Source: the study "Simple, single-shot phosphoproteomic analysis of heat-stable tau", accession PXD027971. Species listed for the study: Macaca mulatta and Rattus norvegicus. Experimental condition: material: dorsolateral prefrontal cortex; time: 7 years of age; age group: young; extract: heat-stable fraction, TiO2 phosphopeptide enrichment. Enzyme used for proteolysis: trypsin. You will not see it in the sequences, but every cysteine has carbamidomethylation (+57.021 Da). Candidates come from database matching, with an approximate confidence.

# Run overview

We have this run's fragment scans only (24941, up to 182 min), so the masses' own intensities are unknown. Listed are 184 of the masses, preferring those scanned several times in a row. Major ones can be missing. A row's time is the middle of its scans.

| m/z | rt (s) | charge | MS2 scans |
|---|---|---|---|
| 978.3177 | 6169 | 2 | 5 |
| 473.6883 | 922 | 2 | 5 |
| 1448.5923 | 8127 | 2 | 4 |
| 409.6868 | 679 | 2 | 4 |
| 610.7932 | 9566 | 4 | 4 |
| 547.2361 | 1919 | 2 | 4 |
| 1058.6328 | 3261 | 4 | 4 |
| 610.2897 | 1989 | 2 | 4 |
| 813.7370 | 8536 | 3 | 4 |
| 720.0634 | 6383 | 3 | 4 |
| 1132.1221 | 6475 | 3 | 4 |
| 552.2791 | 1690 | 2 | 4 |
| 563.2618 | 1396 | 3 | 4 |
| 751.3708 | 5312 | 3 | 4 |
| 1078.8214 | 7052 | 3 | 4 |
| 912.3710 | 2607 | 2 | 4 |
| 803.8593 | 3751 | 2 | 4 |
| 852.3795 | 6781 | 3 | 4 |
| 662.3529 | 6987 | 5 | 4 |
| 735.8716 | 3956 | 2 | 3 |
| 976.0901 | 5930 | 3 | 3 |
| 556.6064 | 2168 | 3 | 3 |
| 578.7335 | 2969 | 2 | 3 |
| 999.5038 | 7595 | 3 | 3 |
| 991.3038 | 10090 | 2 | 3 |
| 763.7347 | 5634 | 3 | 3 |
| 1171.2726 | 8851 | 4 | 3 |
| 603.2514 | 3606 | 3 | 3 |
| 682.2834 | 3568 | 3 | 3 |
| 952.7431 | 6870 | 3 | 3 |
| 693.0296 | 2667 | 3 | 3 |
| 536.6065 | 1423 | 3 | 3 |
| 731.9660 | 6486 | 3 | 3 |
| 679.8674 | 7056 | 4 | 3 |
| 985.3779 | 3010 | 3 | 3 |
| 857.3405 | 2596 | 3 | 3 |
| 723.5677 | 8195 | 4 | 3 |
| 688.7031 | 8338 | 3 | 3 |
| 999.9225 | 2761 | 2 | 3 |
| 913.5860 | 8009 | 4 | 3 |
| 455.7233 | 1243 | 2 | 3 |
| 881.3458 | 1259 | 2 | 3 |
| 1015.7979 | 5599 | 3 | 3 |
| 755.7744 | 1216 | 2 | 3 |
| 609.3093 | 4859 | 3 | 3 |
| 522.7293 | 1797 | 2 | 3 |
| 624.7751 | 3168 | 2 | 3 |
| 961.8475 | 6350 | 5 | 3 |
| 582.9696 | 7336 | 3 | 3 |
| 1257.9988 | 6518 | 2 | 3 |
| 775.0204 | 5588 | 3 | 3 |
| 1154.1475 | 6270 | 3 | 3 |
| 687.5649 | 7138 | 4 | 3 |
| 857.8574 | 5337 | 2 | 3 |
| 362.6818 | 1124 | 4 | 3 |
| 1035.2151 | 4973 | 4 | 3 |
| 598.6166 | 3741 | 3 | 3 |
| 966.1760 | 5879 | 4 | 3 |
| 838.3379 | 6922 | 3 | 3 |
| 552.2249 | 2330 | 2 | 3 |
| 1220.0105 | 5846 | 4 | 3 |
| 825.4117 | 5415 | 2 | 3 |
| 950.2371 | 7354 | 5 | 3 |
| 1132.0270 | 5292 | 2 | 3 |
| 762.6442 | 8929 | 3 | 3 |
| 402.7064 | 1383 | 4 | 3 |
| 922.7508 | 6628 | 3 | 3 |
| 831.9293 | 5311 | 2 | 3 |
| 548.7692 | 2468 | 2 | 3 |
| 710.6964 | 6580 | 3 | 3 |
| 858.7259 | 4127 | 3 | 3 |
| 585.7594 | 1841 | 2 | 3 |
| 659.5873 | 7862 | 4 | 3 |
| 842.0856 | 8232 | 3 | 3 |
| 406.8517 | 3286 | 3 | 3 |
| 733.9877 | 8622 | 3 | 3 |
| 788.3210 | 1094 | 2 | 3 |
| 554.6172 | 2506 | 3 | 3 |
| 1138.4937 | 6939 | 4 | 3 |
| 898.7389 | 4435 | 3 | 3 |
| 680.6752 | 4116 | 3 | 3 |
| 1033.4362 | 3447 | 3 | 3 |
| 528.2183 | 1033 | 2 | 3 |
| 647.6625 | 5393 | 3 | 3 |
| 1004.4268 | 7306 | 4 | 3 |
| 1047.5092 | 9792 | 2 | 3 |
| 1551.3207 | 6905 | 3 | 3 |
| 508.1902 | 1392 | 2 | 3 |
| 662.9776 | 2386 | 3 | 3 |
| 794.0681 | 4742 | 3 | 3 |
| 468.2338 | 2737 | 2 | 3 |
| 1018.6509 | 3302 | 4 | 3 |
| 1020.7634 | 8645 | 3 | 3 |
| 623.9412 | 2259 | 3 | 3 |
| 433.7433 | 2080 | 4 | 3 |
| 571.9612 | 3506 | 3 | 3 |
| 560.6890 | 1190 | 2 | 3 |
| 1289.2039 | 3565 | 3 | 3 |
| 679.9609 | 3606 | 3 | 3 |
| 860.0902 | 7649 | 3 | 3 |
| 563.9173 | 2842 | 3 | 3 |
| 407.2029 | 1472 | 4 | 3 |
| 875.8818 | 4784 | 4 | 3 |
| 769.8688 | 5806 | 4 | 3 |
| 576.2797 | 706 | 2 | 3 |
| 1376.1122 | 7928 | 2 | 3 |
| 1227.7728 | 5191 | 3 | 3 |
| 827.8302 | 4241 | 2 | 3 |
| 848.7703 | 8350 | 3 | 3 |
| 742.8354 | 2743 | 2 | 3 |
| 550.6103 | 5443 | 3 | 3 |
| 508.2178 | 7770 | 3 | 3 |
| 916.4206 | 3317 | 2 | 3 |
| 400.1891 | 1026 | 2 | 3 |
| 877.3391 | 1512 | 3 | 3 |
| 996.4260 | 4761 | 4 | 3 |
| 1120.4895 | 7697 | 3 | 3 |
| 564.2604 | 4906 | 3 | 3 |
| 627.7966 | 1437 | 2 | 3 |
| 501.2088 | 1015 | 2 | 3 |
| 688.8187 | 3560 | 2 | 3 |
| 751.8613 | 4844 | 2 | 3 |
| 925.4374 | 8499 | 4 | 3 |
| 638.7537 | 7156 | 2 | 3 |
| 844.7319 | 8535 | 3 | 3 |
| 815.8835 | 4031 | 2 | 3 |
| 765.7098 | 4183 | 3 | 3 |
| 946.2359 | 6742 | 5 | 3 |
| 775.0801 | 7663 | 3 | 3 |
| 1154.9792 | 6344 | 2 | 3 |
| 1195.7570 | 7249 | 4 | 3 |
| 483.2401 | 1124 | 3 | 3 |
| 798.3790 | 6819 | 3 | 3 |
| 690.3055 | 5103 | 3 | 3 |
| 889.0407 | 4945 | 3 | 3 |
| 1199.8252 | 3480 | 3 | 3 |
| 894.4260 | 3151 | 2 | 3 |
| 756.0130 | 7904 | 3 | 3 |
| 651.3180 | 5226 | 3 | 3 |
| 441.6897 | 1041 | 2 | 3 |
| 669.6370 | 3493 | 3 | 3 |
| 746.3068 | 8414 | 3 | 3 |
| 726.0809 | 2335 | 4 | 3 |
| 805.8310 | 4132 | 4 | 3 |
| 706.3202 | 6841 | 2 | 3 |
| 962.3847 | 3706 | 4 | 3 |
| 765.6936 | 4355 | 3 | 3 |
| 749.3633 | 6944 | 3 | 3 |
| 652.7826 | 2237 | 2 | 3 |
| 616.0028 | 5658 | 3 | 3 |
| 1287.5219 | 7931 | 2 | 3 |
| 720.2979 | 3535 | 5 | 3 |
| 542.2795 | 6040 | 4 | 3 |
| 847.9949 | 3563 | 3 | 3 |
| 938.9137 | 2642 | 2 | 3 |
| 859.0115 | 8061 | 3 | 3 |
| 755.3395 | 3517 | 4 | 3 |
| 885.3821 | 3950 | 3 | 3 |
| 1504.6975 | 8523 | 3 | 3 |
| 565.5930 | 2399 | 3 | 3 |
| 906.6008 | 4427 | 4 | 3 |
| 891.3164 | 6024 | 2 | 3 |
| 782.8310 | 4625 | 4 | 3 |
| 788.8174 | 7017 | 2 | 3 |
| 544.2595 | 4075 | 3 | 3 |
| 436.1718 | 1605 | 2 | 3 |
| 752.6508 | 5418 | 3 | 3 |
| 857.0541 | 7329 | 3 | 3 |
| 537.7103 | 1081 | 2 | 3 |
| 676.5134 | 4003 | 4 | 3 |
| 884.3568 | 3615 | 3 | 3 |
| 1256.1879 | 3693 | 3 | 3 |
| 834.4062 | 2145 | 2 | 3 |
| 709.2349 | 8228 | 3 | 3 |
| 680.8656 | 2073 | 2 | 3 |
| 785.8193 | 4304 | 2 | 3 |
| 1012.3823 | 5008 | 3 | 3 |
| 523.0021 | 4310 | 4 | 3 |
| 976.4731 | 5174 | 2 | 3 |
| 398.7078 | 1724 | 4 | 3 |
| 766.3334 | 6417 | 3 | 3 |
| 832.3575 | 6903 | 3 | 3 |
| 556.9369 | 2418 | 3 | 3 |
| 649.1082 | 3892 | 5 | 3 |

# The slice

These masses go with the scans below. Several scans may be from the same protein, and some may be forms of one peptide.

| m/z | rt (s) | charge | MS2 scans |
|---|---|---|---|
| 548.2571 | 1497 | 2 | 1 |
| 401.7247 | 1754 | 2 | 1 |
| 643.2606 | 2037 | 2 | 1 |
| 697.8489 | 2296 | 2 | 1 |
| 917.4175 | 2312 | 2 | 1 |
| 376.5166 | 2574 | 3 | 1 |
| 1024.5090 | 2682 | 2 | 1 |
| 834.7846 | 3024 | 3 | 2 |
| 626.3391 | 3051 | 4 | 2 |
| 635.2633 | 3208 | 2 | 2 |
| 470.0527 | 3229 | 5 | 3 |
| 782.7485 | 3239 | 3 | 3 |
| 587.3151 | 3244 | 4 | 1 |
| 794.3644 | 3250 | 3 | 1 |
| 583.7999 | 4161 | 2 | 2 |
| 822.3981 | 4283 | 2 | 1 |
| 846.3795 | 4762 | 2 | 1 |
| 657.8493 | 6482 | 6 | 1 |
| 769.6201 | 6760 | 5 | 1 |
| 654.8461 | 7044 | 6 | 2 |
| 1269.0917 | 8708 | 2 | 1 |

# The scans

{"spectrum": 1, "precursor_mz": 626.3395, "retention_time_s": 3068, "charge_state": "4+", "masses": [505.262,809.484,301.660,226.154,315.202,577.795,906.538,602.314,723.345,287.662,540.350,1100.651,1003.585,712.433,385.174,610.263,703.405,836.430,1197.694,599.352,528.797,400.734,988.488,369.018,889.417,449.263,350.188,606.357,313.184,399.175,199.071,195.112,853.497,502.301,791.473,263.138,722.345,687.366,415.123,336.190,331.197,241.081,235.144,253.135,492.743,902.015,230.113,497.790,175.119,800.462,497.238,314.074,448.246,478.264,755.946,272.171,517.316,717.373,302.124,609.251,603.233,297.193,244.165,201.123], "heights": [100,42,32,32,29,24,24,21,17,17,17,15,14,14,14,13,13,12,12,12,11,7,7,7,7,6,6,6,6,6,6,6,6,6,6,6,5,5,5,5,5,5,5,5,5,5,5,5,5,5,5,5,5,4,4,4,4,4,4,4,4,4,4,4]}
Interpreted peaks:
ion	m/z
y3 +PAK	315.202
y5 +PK	540.350
y7 +TA	712.433
y8 +P	809.484
y9 +P	906.538
y10 +P	1003.585
y10++	502.301
y11 +P	1100.651
y12 +P	1197.694
y12++	599.352
y17++	853.497
y18++ +P	902.015
b5	603.233
b5++	302.124
b7++ +PP	399.175
b9++ +PV	497.238
b20+++	687.366
y2-NH3	201.123
y3-H2O	297.193
y8-H2O	791.473
y14-NH3++	703.405
b5-H3PO4	505.262
b5-H3PO4++	253.135
b6-H3PO4	602.314
b6-H3PO4++	301.660
b7-H3PO4++	350.188
b9-H3PO4++	448.246
int. PP	195.112
int. PK	226.154
int. SPK	313.184
int. PPPVS	478.264
int. PKPPP	517.316
int. PPVSPK	606.357
ID: RAHGT(ph)PPPVSPKPPPPPTAPKPAK - 0.99
Protein: Caskin-1 (CASKIN1, F6QHA2)

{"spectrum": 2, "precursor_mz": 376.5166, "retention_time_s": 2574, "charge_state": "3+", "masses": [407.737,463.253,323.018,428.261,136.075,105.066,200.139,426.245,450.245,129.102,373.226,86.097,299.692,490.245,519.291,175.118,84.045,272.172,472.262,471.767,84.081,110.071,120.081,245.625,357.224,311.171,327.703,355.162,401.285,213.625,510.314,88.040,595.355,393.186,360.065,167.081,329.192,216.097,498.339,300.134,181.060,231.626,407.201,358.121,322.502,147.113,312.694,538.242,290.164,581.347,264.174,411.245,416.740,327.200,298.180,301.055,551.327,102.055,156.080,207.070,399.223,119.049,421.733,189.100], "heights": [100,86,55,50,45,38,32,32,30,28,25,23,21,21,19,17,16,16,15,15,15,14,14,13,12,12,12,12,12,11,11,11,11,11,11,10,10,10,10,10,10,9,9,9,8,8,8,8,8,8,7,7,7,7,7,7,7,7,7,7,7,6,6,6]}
Interpreted peaks:
ion	m/z
y1 +R	175.118
y2 +P	272.172
y4++ +VR	264.174
y5++ +A	299.692
y6++ +F	373.226
b2 +SQ	216.097
y3-NH3	411.245
y4-NH3	510.314
y5-NH3	581.347
y7-H3PO4++	407.737
y8-H3PO4++	471.767
imm(Q-NH3)	84.045
imm(F)	120.081
ID: SQS(ph)FAVRPR - 0.99
Protein: Caskin-1 (CASKIN1, F6QHA2)

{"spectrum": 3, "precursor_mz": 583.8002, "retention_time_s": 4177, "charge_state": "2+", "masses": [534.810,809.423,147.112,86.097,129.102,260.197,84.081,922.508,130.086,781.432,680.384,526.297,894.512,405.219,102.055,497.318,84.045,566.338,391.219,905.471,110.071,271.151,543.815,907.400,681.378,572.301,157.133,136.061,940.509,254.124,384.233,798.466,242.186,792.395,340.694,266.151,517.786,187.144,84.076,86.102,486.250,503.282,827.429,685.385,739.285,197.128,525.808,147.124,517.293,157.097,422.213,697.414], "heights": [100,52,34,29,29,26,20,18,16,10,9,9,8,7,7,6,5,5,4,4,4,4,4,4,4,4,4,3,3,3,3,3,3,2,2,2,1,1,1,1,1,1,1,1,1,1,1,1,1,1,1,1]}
Interpreted peaks:
ion	m/z
y1 +K	147.112
y2 +L	260.197
y4 +NE	503.282
b2 +NR	271.151
b3 +L	384.233
b4 +L	497.318
b7 +S(ph)NE	907.400
y1-H2O	129.102
y1-NH3	130.086
y2-H2O	242.186
y4-NH3	486.250
y5-H3PO4	572.301
y6-H3PO4	685.385
y7-H3PO4	798.466
b2-NH3	254.124
b5-H3PO4	566.338
b6-H3PO4	680.384
b6-H3PO4++	340.694
b7-H3PO4	809.423
b7-H3PO4++	405.219
b8-H3PO4	922.508
precursor-H3PO4++	534.810
imm(E-H2O)	84.045
imm(K-NH3)	84.081
imm(L/I)	86.097
imm(E)	102.055
ID: NRLLS(ph)NELK - 0.99
Protein: Tropomyosin 3 (TPM3, A0A5K1VBZ1)

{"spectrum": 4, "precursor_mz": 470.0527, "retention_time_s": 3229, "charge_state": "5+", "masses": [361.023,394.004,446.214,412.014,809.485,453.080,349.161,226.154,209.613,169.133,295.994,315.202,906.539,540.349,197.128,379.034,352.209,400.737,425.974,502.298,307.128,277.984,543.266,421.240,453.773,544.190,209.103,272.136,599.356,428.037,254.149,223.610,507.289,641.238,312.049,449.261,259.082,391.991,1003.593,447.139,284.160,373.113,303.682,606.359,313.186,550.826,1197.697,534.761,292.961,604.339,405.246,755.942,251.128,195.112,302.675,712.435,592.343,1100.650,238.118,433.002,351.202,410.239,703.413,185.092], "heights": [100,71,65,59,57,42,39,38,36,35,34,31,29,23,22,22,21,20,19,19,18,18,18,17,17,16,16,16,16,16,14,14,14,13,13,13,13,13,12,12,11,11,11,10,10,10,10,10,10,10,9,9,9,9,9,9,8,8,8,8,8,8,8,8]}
Compared with scan 1, the neutral mass is about 156.10 Da lighter. Recurring here: that scan's y7, y8, y9, y10, y10++, y11, y12 and y12++. Moved by the same mass: that scan's b5 to 447.139 (b4 here).
Interpreted peaks:
ion	m/z
y3 +PAK	315.202
y5 +PK	540.349
y7 +TA	712.435
y8 +P	809.485
y8++	405.246
y9 +P	906.539
y9++	453.773
y10 +P	1003.593
y10++	502.298
y11 +P	1100.650
y11++	550.826
y12 +P	1197.697
y12++	599.356
b2 +AH	209.103
b4 +GT(ph)	447.139
b5 +P	544.190
b6 +P	641.238
y14-NH3++	703.413
b4-H3PO4	349.161
b5-H3PO4	446.214
b5-H3PO4++	223.610
b6-H3PO4	543.266
b6-H3PO4++	272.136
int. PVS	284.160
int. SPK	313.186
int. SPKP	410.239
int. PPTAPK	592.343
int. PPVSPK	606.359
ID: AHGT(ph)PPPVSPKPPPPPTAPKPAK - 0.99
Protein: Caskin-1 (CASKIN1, F6QHA2)

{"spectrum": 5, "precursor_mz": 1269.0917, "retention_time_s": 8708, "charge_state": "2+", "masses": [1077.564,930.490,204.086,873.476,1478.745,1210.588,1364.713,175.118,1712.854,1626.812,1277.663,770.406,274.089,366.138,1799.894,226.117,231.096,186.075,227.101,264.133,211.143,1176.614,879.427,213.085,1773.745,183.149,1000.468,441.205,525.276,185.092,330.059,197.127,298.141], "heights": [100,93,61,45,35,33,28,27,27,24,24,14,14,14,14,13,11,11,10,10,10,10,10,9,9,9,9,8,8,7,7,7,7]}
Interpreted peaks:
ion	m/z
y1 +R	175.118
y8	873.476
y9 +G	930.490
y10 +F	1077.564
y13 +STV	1364.713
y14 +N	1478.745
y16 +SF	1712.854
y17 +S	1799.894
b6-H3PO4	441.205
int. PS	185.092
ID: GSGLGS(ph)PTSSFNSTVFGPSSLNSLR selected as M+1 - 0.80; GS(ph)GLGSPTSSFNSTVFGPSSLNSLR selected as M+1 - 0.10
The site of the modification is ambiguous.
Protein: Forkhead box O3 (FOXO3, F6UMX8)

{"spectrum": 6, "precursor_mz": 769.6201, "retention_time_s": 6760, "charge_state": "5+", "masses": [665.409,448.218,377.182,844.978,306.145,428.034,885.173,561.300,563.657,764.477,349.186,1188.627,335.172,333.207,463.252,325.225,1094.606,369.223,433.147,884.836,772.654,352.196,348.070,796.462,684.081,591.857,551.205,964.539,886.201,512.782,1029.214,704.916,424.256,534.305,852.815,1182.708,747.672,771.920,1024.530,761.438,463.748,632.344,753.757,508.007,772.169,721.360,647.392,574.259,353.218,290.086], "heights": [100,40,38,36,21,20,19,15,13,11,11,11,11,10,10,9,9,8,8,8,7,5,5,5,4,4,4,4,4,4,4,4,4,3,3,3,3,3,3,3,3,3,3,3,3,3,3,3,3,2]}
Interpreted peaks:
ion	m/z
y3 +PPR	369.223
y6 +PAK	665.409
y6++	333.207
y7 +V	764.477
y11	1182.708
y11++	591.857
y16++	796.462
y17++ +P	844.978
y17+++	563.657
y27+++	884.836
b3 +(pyro)-QPP	306.145
b4 +A	377.182
b5 +A	448.218
b6 +L	561.300
b7 +A	632.344
y3-NH3	352.196
b12-H3PO4	1094.606
a4	349.186
int. PVK	325.225
int. PAAL	353.218
int. PAALA	424.256
int. PPGT(ph)	433.147
y27+++ M+1	885.173
ID: (pyro)-QPPAALAKPPGT(ph)PPSLGTSPVKPPSPGAPALHVPAKPPR - 0.45; (pyro)-QPPAALAKPPGTPPSLGTS(ph)PVKPPSPGAPALHVPAKPPR - 0.30; (pyro)-QPPAALAKPPGTPPS(ph)LGTSPVKPPSPGAPALHVPAKPPR - 0.05
The site of the modification is ambiguous.
Protein: Caskin-1 (CASKIN1, F6QHA2)

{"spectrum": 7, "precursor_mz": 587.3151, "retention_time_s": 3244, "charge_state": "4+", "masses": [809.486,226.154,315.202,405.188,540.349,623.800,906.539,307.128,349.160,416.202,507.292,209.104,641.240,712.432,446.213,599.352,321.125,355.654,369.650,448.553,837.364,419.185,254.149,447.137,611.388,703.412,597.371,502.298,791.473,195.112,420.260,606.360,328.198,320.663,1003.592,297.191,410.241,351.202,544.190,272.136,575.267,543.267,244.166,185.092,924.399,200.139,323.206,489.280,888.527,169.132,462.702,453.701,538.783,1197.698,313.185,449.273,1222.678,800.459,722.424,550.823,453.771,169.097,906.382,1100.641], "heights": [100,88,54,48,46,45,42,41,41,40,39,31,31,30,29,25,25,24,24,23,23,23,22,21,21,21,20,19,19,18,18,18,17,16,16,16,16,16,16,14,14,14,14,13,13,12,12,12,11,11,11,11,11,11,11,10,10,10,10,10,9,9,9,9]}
Same neutral mass as scan 4, in a different charge state and at about the same time. Recurring here: that scan's y9, y9++, y10, y10++, y11, y11++, y12 and y12++.
Interpreted peaks:
ion	m/z
y3 +PAK	315.202
y5 +PK	540.349
y6 +A	611.388
y7 +T	712.432
y8 +P	809.486
y9 +P	906.539
y9++	453.771
y10 +P	1003.592
y10++	502.298
y11 +P	1100.641
y11++	550.823
y12 +P	1197.698
y12++	599.352
b2 +AH	209.104
b4 +GT(ph)	447.137
b5 +P	544.190
b6 +P	641.240
b6++	321.125
b7++ +P	369.650
b8 +V	837.364
b8++	419.185
b9 +S	924.399
b9++	462.702
b12++ +PKP	623.800
b12+++	416.202
b13+++ +P	448.553
y2-H2O	200.139
y3-H2O	297.191
y8-H2O	791.473
y9-H2O	888.527
y14-NH3++	703.412
b4-H3PO4	349.160
b5-H3PO4	446.213
b6-H3PO4	543.267
b6-H3PO4++	272.136
b7-H3PO4++	320.663
b9-H2O	906.382
b9-H2O++	453.701
int. AP	169.097
int. SP	185.092
int. PP	195.112
int. PK	226.154
int. SPK	313.185
int. PKP	323.206
int. SPKP	410.241
int. PKPP	420.260
int. PPVSPK	606.360
ID: AHGT(ph)PPPVSPKPPPPPTAPKPAK - 0.99
Protein: Caskin-1 (CASKIN1, F6QHA2)

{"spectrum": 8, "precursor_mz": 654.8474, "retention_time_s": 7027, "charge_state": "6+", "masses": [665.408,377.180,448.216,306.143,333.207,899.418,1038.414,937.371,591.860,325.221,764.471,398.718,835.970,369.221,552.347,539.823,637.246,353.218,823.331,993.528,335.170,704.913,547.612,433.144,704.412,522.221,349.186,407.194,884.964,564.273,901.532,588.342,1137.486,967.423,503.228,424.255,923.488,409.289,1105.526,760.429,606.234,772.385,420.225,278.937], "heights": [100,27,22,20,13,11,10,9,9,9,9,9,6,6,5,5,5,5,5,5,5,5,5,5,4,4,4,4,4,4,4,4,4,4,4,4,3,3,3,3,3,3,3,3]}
Interpreted peaks:
ion	m/z
y3 +PPR	369.221
y6 +PAK	665.408
y6++	333.207
y7 +V	764.471
y8 +H	901.532
y11++ +PAL	591.860
y14++ +PGA	704.412
y17++ +PPS(ph)	884.964
b3 +(pyro)-QPP	306.143
b4 +A	377.180
b5 +A	448.216
b8 +LAK	760.429
y17-H3PO4++	835.970
a4	349.186
a5	420.225
int. PVK	325.221
int. PAAL	353.218
int. PAALA	424.255
int. PAALAK	552.347
y14++ M+1	704.913
ID: (pyro)-QPPAALAKPPGTPPSLGTS(ph)PVKPPS(ph)PGAPALHVPAKPPR - 0.35; (pyro)-QPPAALAKPPGT(ph)PPSLGTSPVKPPS(ph)PGAPALHVPAKPPR - 0.35; (pyro)-QPPAALAKPPGTPPS(ph)LGTSPVKPPS(ph)PGAPALHVPAKPPR - 0.10
The site of the modification is ambiguous.
Protein: Caskin-1 (CASKIN1, F6QHA2)

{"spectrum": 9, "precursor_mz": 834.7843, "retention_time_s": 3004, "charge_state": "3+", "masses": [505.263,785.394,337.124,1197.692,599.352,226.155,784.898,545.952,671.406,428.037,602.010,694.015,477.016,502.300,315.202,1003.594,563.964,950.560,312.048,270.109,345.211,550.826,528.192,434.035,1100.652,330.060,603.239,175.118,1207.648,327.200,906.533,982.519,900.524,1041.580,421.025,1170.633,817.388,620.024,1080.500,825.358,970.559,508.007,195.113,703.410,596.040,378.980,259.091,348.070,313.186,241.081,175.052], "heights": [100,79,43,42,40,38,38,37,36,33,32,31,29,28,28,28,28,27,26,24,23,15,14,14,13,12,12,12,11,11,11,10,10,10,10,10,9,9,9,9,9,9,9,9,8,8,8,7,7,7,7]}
Same neutral mass as scan 1, in a different charge state. Shared peaks include that scan's b5, y3, y9, y10, y10++, y11, y12 and y12++.
Interpreted peaks:
ion	m/z
y3 +PAK	315.202
y9	906.533
y10 +P	1003.594
y10++	502.300
y11 +P	1100.652
y11++	550.826
y12 +P	1197.692
y12++	599.352
y19++	950.560
b5	603.239
b10	1080.500
y14-NH3++	703.410
b5-H3PO4	505.263
b10-H3PO4	982.519
int. SPK	313.186
ID: RAHGT(ph)PPPVSPKPPPPPTAPKPAK - 0.90
Protein: Caskin-1 (CASKIN1, F6QHA2)

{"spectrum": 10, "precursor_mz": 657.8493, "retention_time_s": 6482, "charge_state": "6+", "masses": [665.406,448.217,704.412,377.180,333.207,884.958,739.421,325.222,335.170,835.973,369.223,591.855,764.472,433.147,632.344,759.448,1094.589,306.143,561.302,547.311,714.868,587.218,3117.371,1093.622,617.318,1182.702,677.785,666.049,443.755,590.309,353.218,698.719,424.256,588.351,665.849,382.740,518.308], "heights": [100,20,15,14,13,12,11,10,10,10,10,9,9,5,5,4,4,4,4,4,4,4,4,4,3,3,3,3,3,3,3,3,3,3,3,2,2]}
Interpreted peaks:
ion	m/z
y3 +PPR	369.223
y6 +PAK	665.406
y6++	333.207
y7 +V	764.472
y7++	382.740
y11	1182.702
y11++	591.855
y14++ +PGA	704.412
y17++ +PPS(ph)	884.958
y17+++	590.309
y17-H3PO4++	835.973
b3-NH3	306.143
b4-NH3	377.180
b5-NH3	448.217
b6-NH3	561.302
b8-H2O	759.448
int. PVK	325.222
int. PAAL	353.218
int. PAALA	424.256
int. PALHV	518.308
int. PPS(ph)PGA	587.218
ID: QPPAALAKPPGTPPSLGTS(ph)PVKPPS(ph)PGAPALHVPAKPPR selected as M+1 - 0.30; QPPAALAKPPGT(ph)PPSLGTSPVKPPS(ph)PGAPALHVPAKPPR selected as M+1 - 0.20; QPPAALAKPPGTPPS(ph)LGTSPVKPPS(ph)PGAPALHVPAKPPR selected as M+1 - 0.05
The site of the modification is ambiguous.
Protein: Caskin-1 (CASKIN1, F6QHA2), if the peptide is right

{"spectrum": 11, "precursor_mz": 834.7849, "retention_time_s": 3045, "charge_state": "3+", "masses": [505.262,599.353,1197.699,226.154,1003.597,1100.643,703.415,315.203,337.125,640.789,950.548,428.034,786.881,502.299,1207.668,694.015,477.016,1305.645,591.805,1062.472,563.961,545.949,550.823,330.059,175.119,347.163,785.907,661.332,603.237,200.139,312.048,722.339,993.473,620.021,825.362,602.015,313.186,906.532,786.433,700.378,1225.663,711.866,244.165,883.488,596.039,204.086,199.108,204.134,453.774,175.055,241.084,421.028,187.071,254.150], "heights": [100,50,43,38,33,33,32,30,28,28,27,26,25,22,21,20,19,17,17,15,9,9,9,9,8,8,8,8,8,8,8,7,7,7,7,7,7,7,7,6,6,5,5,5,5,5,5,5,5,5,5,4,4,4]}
The same precursor as scan 9. Recurring here: that scan's y9, y10, y10++, y11, y11++, y12, y12++ and y19++.
Interpreted peaks:
ion	m/z
y3 +PAK	315.203
y9	906.532
y9++	453.774
y10 +P	1003.597
y10++	502.299
y11 +P	1100.643
y11++	550.823
y12 +P	1197.699
y12++	599.353
y19++	950.548
b5	603.237
b9	993.473
b12 +SPK	1305.645
y2-H2O	200.139
y14-NH3++	703.415
b5-H3PO4	505.262
b10-H2O	1062.472
b12-H3PO4	1207.668
int. PT	199.108
int. PK	226.154
int. SPK	313.186
ID: RAHGT(ph)PPPVSPKPPPPPTAPKPAK - 0.90
Protein: Caskin-1 (CASKIN1, F6QHA2)

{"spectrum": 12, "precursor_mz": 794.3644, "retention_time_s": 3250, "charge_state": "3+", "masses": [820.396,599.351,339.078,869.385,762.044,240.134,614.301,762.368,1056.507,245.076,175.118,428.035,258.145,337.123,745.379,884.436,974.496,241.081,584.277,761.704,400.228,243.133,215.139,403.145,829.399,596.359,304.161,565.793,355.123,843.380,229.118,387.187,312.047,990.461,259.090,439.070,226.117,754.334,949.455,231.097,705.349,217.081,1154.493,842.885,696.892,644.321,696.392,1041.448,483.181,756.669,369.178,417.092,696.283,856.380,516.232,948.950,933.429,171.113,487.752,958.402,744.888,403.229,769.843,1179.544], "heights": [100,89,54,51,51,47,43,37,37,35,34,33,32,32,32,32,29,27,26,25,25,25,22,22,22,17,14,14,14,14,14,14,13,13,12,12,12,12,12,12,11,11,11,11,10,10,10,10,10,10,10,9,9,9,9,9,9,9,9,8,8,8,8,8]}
Interpreted peaks:
ion	m/z
y1 +R	175.118
y2 +E	304.161
y3 +V	403.229
y5 +PV	599.351
y10	1154.493
y16++	869.385
y17++ +K	933.429
y21+++	756.669
b2 +IG	171.113
b3 +S	258.145
b4 +E	387.187
b5 +E	516.232
b6 +K	644.321
b12++	614.301
y10-H3PO4	1056.507
y16-H3PO4++	820.396
y17-H3PO4++	884.436
b3-H2O	240.134
b4-H2O	369.178
b17-H3PO4++	842.885
precursor-H3PO4+++	761.704
int. SE	217.081
int. VE	229.118
int. EE-CO	231.097
int. EE-H2O	241.081
int. EE	259.090
int. GSEE	403.145
int. PGTGRD	584.277
precursor-H3PO4+++ M+1	762.044
b17-H3PO4++ M+1	843.380
ID: IGSEEKPGTGRDGAEMS(ph)PVVER - 0.90
Protein: Paralemmin 3 (PALM3, F7FV52)

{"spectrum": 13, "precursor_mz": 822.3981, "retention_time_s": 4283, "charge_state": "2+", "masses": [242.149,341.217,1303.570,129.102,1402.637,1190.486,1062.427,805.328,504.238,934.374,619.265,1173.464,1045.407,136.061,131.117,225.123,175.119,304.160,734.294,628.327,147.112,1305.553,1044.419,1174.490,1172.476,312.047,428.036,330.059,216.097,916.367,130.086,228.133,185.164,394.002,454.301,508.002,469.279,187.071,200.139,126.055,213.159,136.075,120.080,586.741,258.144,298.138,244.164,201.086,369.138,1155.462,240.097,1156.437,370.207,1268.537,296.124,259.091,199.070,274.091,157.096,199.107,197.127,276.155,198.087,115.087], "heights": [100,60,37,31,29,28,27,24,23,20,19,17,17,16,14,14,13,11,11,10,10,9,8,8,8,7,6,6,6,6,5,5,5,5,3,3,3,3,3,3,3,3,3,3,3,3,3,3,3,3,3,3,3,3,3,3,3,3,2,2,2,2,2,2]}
Interpreted peaks:
ion	m/z
y1 +R	175.119
y2 +E	304.160
y4 +AE	504.238
y5 +D	619.265
y6 +D	734.294
y7 +A	805.328
y8 +Q(deam)	934.374
y9 +Q	1062.427
y10 +Q	1190.486
y11 +L	1303.570
y12 +V	1402.637
b2 +IQ	242.149
b3 +V	341.217
b4 +L	454.301
y8-H2O	916.367
y9-H2O	1044.419
y9-NH3	1045.407
y10-H2O	1172.476
y10-NH3	1173.464
y10-H2O++	586.741
b2-NH3	225.123
int. VL-CO	185.164
int. AD	187.071
int. QV-CO	200.139
int. Q(deam)A	201.086
int. VL	213.159
int. QV	228.133
int. EE	259.091
int. LQQ	370.207
ID: IQVLQQQ(deam)ADDAEER - 0.99
Protein: Tropomyosin 3 (TPM3, A0A5K1VBZ1)

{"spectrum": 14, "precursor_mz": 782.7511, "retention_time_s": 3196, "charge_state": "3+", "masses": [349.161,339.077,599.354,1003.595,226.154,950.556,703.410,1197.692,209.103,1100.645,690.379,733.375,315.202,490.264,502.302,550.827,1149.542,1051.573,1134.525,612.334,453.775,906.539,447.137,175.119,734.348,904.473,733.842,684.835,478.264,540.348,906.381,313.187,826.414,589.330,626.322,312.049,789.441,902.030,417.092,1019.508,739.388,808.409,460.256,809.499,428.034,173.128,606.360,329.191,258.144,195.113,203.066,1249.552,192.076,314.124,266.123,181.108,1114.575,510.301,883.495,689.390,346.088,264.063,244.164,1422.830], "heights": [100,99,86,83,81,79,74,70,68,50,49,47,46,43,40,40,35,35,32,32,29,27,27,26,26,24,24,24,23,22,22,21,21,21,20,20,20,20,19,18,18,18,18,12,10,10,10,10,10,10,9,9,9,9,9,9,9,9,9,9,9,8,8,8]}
Same neutral mass as scan 7, at another charge. Shared peaks include scan 7's y9, y9++, y10, y10++, y11, y11++, y12 and y12++.
Interpreted peaks:
ion	m/z
y3 +PAK	315.202
y5 +PK	540.348
y8 +PTA	809.499
y9 +P	906.539
y9++	453.775
y10 +P	1003.595
y10++	502.302
y11 +P	1100.645
y11++	550.827
y12 +P	1197.692
y12++	599.354
y14 +PK	1422.830
y18++	902.030
y19++ +P	950.556
b2 +AH	209.103
b3 +G	266.123
b4 +T(ph)	447.137
b11	1149.542
y14-NH3++	703.410
b4-H3PO4	349.161
b8-H3PO4	739.388
b9-H3PO4	826.414
b9-H2O	906.381
b11-H3PO4	1051.573
a2	181.108
int. PP	195.113
int. PK	226.154
int. SPK	313.187
int. PPPVS	478.264
int. PPPPT	490.264
int. PPVSPK	606.360
ID: AHGT(ph)PPPVSPKPPPPPTAPKPAK - 0.99
Protein: Caskin-1 (CASKIN1, F6QHA2)

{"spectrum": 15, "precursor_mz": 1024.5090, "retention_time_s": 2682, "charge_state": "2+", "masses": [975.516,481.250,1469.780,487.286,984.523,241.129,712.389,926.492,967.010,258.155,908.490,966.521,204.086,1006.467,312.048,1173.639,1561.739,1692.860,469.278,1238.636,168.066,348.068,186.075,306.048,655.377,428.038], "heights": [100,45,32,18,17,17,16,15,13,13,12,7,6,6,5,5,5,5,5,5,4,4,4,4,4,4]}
Interpreted peaks:
ion	m/z
y5	487.286
y7 +PA	655.377
y8 +G	712.389
y13	1173.639
y16 +PQA	1469.780
b2 +TR	258.155
b16	1561.739
y5-H2O	469.278
y19-H3PO4	1692.860
b2-NH3	241.129
b5-H3PO4	481.250
b13-H3PO4	1238.636
precursor-H3PO4++	975.516
ID: TRPGS(ph)PQALGGPHGPAPATAK - 0.90
Protein: Caskin-1 (CASKIN1, F6QHA2)

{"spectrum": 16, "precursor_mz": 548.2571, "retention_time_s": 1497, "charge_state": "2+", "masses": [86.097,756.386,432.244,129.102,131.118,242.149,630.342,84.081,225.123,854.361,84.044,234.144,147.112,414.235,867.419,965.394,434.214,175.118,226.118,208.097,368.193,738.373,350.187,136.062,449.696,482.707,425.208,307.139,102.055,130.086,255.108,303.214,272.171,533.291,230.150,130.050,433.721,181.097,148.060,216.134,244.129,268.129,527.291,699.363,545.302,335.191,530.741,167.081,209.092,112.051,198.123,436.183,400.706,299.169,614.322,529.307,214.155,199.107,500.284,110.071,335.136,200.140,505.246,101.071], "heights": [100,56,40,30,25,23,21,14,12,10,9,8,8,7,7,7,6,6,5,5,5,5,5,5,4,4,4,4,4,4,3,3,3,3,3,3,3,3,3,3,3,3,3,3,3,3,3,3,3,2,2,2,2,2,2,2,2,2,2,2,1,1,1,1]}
Interpreted peaks:
ion	m/z
y1 +K	147.112
y2 +S	234.144
y3 +T	335.191
y4 +P	432.244
y5 +T	533.291
y6 +P	630.342
y8 +GS(ph)	854.361
b2 +IQ	242.149
b3 +G	299.169
y1-H2O	129.102
y1-NH3	130.086
y2-H2O	216.134
y4-H2O	414.235
y7-H3PO4	699.363
y7-H3PO4++	350.187
y8-H3PO4	756.386
y9-NH3	965.394
y9-H2O++	482.707
b2-NH3	225.123
b4-H3PO4	368.193
a2	214.155
int. PT-H2O	181.097
int. PT	199.107
imm(Q-NH3)	84.044
imm(K-NH3)	84.081
imm(L/I)	86.097
imm(Q)	101.071
ID: IQGS(ph)PTPTSK - 0.99
Protein: Caskin-1 (CASKIN1, F6QHA2)

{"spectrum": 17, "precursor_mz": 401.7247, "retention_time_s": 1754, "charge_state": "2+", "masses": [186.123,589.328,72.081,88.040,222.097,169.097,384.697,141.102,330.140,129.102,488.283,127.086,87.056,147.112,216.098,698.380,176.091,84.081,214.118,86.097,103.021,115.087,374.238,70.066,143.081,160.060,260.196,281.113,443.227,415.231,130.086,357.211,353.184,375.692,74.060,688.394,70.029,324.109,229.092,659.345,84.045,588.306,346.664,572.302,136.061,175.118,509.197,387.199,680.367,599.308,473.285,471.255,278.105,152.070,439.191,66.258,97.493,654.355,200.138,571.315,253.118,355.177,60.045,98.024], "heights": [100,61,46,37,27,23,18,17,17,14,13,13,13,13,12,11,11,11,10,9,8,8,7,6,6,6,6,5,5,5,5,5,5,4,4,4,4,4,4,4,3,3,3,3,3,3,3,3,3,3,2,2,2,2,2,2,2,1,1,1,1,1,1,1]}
Interpreted peaks:
ion	m/z
y1 +K	147.112
y2 +L	260.196
y3 +N	374.238
y4 +N	488.283
y5 +T	589.328
y6 +V	688.394
b2 +NV	214.118
y1-H2O	129.102
y1-NH3	130.086
y3-NH3	357.211
y4-NH3	471.255
y5-H2O	571.315
y5-NH3	572.302
a1	87.056
a2	186.123
int. TN	216.098
int. NN	229.092
int. TNN	330.140
imm(V)	72.081
imm(T)	74.060
imm(K-NH3)	84.081
imm(L/I)	86.097
ID: NVTNNLK - 0.99
Protein: Tropomyosin 3 (TPM3, A0A5K1VBZ1) (or a close relative)

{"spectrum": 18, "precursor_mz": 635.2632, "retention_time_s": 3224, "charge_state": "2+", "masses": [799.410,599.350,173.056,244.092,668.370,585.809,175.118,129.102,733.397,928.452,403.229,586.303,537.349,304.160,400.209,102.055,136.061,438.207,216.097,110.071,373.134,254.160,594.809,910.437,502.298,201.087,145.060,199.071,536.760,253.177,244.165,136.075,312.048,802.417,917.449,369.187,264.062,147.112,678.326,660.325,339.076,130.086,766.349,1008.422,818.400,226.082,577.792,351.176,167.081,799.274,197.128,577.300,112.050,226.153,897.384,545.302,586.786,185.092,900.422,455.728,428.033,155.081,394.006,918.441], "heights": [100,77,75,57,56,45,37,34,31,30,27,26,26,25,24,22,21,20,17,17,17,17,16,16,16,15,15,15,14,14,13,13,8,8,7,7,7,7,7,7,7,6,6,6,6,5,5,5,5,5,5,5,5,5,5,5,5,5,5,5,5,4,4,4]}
Relative to scan 12, the neutral mass is about 1111.56 Da lighter. Shared peaks include that scan's y1, y2, y3 and y5.
Interpreted peaks:
ion	m/z
y1 +R	175.118
y2 +E	304.160
y3 +V	403.229
y4 +V	502.298
y5 +P	599.350
y6 +S(ph)	766.349
y7 +M	897.384
b2 +DG	173.056
b3 +A	244.092
b4 +E	373.134
y6-H3PO4	668.370
y7-H3PO4	799.410
y7-H3PO4++	400.209
y8-H3PO4	928.452
y8-H2O	1008.422
b3-H2O	226.082
a2	145.060
a3	216.097
int. PV	197.128
int. AE	201.087
imm(E)	102.055
ID: DGAEMS(ph)PVVER - 0.99
Protein: Paralemmin 3 (PALM3, F7FV52)

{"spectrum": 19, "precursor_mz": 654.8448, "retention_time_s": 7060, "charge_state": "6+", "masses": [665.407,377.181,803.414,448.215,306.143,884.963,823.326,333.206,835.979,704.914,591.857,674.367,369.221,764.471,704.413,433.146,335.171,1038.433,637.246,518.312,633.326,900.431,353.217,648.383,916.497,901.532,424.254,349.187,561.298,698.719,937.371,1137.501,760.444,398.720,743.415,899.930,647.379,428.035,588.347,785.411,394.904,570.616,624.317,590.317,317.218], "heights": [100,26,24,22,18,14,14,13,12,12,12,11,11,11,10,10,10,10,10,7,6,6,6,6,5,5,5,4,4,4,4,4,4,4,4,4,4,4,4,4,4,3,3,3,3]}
Interpreted peaks:
ion	m/z
y3 +PPR	369.221
y6 +PAK	665.407
y6++	333.206
y7 +V	764.471
y8 +H	901.532
y11++ +PAL	591.857
y11+++	394.904
y14++ +PGA	704.413
y17++ +PPS(ph)	884.963
y17+++	590.317
b3 +(pyro)-QPP	306.143
b4 +A	377.181
b5 +A	448.215
b6 +L	561.298
b8 +AK	760.444
y6-NH3	648.383
y13-NH3++	647.379
y17-H3PO4++	835.979
b8-NH3	743.415
a4	349.187
int. PAAL	353.217
int. PAALA	424.254
y14++ M+1	704.914
ID: (pyro)-QPPAALAKPPGTPPSLGTS(ph)PVKPPS(ph)PGAPALHVPAKPPR - 0.35; (pyro)-QPPAALAKPPGT(ph)PPSLGTSPVKPPS(ph)PGAPALHVPAKPPR - 0.35; (pyro)-QPPAALAKPPGTPPS(ph)LGTSPVKPPS(ph)PGAPALHVPAKPPR - 0.10
The site of the modification is ambiguous.
Protein: Caskin-1 (CASKIN1, F6QHA2)

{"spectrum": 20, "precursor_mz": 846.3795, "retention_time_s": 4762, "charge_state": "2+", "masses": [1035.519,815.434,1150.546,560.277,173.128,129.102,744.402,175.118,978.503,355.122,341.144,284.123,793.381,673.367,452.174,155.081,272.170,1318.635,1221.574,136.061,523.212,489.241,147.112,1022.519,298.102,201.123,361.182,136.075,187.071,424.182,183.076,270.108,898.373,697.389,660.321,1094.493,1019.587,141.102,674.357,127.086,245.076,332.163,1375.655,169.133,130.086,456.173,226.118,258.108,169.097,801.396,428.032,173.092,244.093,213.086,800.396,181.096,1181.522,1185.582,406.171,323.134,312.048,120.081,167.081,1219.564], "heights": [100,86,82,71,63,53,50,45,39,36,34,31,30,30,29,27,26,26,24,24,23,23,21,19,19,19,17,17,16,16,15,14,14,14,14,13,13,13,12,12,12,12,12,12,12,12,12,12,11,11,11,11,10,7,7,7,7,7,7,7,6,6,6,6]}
Interpreted peaks: no ion series assigned
ID: no reliable match

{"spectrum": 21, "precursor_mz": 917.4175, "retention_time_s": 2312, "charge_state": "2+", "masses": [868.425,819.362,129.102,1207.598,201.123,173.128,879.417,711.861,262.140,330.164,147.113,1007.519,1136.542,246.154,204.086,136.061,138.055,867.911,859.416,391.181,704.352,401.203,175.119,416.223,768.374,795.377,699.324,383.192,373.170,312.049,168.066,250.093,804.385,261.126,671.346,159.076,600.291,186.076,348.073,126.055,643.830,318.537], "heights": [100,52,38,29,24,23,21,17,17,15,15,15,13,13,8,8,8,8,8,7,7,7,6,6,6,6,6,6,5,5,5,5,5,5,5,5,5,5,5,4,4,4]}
Interpreted peaks:
ion	m/z
y1 +K	147.113
y2 +D	262.140
y3 +E	391.181
b2 +SL	201.123
b3 +E	330.164
b4 +A	401.203
b6 +QA	600.291
y1-H2O	129.102
y3-H2O	373.170
y7-H3PO4	879.417
y8-H3PO4	1007.519
y9-H3PO4	1136.542
y10-H3PO4	1207.598
y13-H3PO4++	768.374
b4-H2O	383.192
b14-H3PO4++	795.377
a2	173.128
precursor-H3PO4++	868.425
ID: SLEAQAEKYS(ph)QKEDK - 0.99
Protein: Tropomyosin 3 (TPM3, A0A5K1VBZ1) (or a close relative)

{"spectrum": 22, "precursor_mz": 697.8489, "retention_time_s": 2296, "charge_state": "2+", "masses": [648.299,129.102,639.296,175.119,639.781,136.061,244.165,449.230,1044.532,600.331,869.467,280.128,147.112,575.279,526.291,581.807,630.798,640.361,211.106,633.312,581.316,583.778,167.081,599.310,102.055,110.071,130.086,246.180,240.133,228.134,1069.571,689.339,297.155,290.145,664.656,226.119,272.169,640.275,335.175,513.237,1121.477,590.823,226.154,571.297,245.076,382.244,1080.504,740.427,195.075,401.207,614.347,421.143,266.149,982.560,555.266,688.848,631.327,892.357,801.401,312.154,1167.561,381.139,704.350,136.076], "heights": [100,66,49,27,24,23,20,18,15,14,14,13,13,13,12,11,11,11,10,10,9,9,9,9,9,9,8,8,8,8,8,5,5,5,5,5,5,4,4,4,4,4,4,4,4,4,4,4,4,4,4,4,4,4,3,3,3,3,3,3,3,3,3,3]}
Interpreted peaks: no ion series assigned
ID: no confident match

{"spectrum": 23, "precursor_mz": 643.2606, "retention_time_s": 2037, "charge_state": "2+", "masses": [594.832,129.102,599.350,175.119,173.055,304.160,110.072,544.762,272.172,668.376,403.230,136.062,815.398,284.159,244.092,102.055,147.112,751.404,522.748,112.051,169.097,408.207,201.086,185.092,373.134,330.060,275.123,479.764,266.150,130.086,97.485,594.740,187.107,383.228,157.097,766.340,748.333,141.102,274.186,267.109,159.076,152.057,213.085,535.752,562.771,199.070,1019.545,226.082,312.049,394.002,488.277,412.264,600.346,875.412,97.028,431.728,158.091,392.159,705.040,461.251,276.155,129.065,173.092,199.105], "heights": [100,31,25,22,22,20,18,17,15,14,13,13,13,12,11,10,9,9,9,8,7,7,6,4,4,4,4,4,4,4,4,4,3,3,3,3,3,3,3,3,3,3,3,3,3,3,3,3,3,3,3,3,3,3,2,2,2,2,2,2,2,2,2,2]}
Against scan 18, this peptide measures about 15.99 Da heavier. Recurring here: scan 18's b2, b3, b4, y1, y2, y3, y5 and y6.
Interpreted peaks:
ion	m/z
y1 +R	175.119
y2 +E	304.160
y3 +V	403.230
y5 +PV	599.350
y6 +S(ph)	766.340
b2 +DG	173.055
b3 +A	244.092
b4 +E	373.134
y1-NH3	158.091
y6-H3PO4	668.376
y6-H2O	748.333
y7-H3PO4	815.398
y7-H3PO4++	408.207
b3-H2O	226.082
imm(E)	102.055
ID: DGAEM(ox)S(ph)PVVER - 0.99
Protein: Paralemmin 3 (PALM3, F7FV52)

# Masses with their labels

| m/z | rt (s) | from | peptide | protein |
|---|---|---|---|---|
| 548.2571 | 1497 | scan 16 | IQGS(ph)PTPTSK | CASKIN1 |
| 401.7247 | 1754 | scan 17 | NVTNNLK | TPM3 (or a close relative) |
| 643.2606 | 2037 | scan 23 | DGAEM(ox)S(ph)PVVER | PALM3 |
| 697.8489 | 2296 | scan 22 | unlabelled | - |
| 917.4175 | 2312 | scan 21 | SLEAQAEKYS(ph)QKEDK | TPM3 (or a close relative) |
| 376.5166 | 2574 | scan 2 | SQS(ph)FAVRPR | CASKIN1 |
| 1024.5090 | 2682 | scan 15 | TRPGS(ph)PQALGGPHGPAPATAK | CASKIN1 |
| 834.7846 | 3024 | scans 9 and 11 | RAHGT(ph)PPPVSPKPPPPPTAPKPAK | CASKIN1 |
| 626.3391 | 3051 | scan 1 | RAHGT(ph)PPPVSPKPPPPPTAPKPAK | CASKIN1 |
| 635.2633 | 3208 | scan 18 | DGAEMS(ph)PVVER | PALM3 |
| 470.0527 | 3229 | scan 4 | AHGT(ph)PPPVSPKPPPPPTAPKPAK | CASKIN1 |
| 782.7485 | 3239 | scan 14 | AHGT(ph)PPPVSPKPPPPPTAPKPAK | CASKIN1 |
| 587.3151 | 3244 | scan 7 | AHGT(ph)PPPVSPKPPPPPTAPKPAK | CASKIN1 |
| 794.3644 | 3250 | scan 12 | IGSEEKPGTGRDGAEMS(ph)PVVER | PALM3 |
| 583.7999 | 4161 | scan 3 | NRLLS(ph)NELK | TPM3 |
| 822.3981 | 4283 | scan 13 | IQVLQQQ(deam)ADDAEER | TPM3 |
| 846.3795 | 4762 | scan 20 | unlabelled | - |
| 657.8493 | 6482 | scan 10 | QPPAALAKPPGTPPSLGTS(ph)PVKPPS(ph)PGAPALHVPAKPPR selected as M+1 (only a guess) | CASKIN1, if the peptide is right |
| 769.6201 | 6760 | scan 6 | (pyro)-QPPAALAKPPGT(ph)PPSLGTSPVKPPSPGAPALHVPAKPPR (site uncertain) | CASKIN1 |
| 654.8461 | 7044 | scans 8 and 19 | (pyro)-QPPAALAKPPGTPPSLGTS(ph)PVKPPS(ph)PGAPALHVPAKPPR (site uncertain) | CASKIN1 |
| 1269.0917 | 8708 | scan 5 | GSGLGS(ph)PTSSFNSTVFGPSSLNSLR selected as M+1 (site uncertain) | FOXO3 |

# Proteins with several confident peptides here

- Scans 1, 2, 4, 6, 7, 8, 9, 11, 14, 15, 16 and 19: 6 peptides of Caskin-1 (CASKIN1, F6QHA2). These scans cover residues 783-803, 933-941, 1239-1248, 1262-1285 and 1306-1344 of its 1428 residues. Scan 10 may belong here too.
- Scans 3, 13, 17 and 21: 4 peptides of Tropomyosin 3 (TPM3, A0A5K1VBZ1). These scans cover residues 14-27, 163-184 and 231-239 of its 247 residues. 2 of the peptides could also come from a close relative.
- Scans 12, 18 and 23: 2 peptides of Paralemmin 3 (PALM3, F7FV52). These scans cover residues 419-440 of its 732 residues.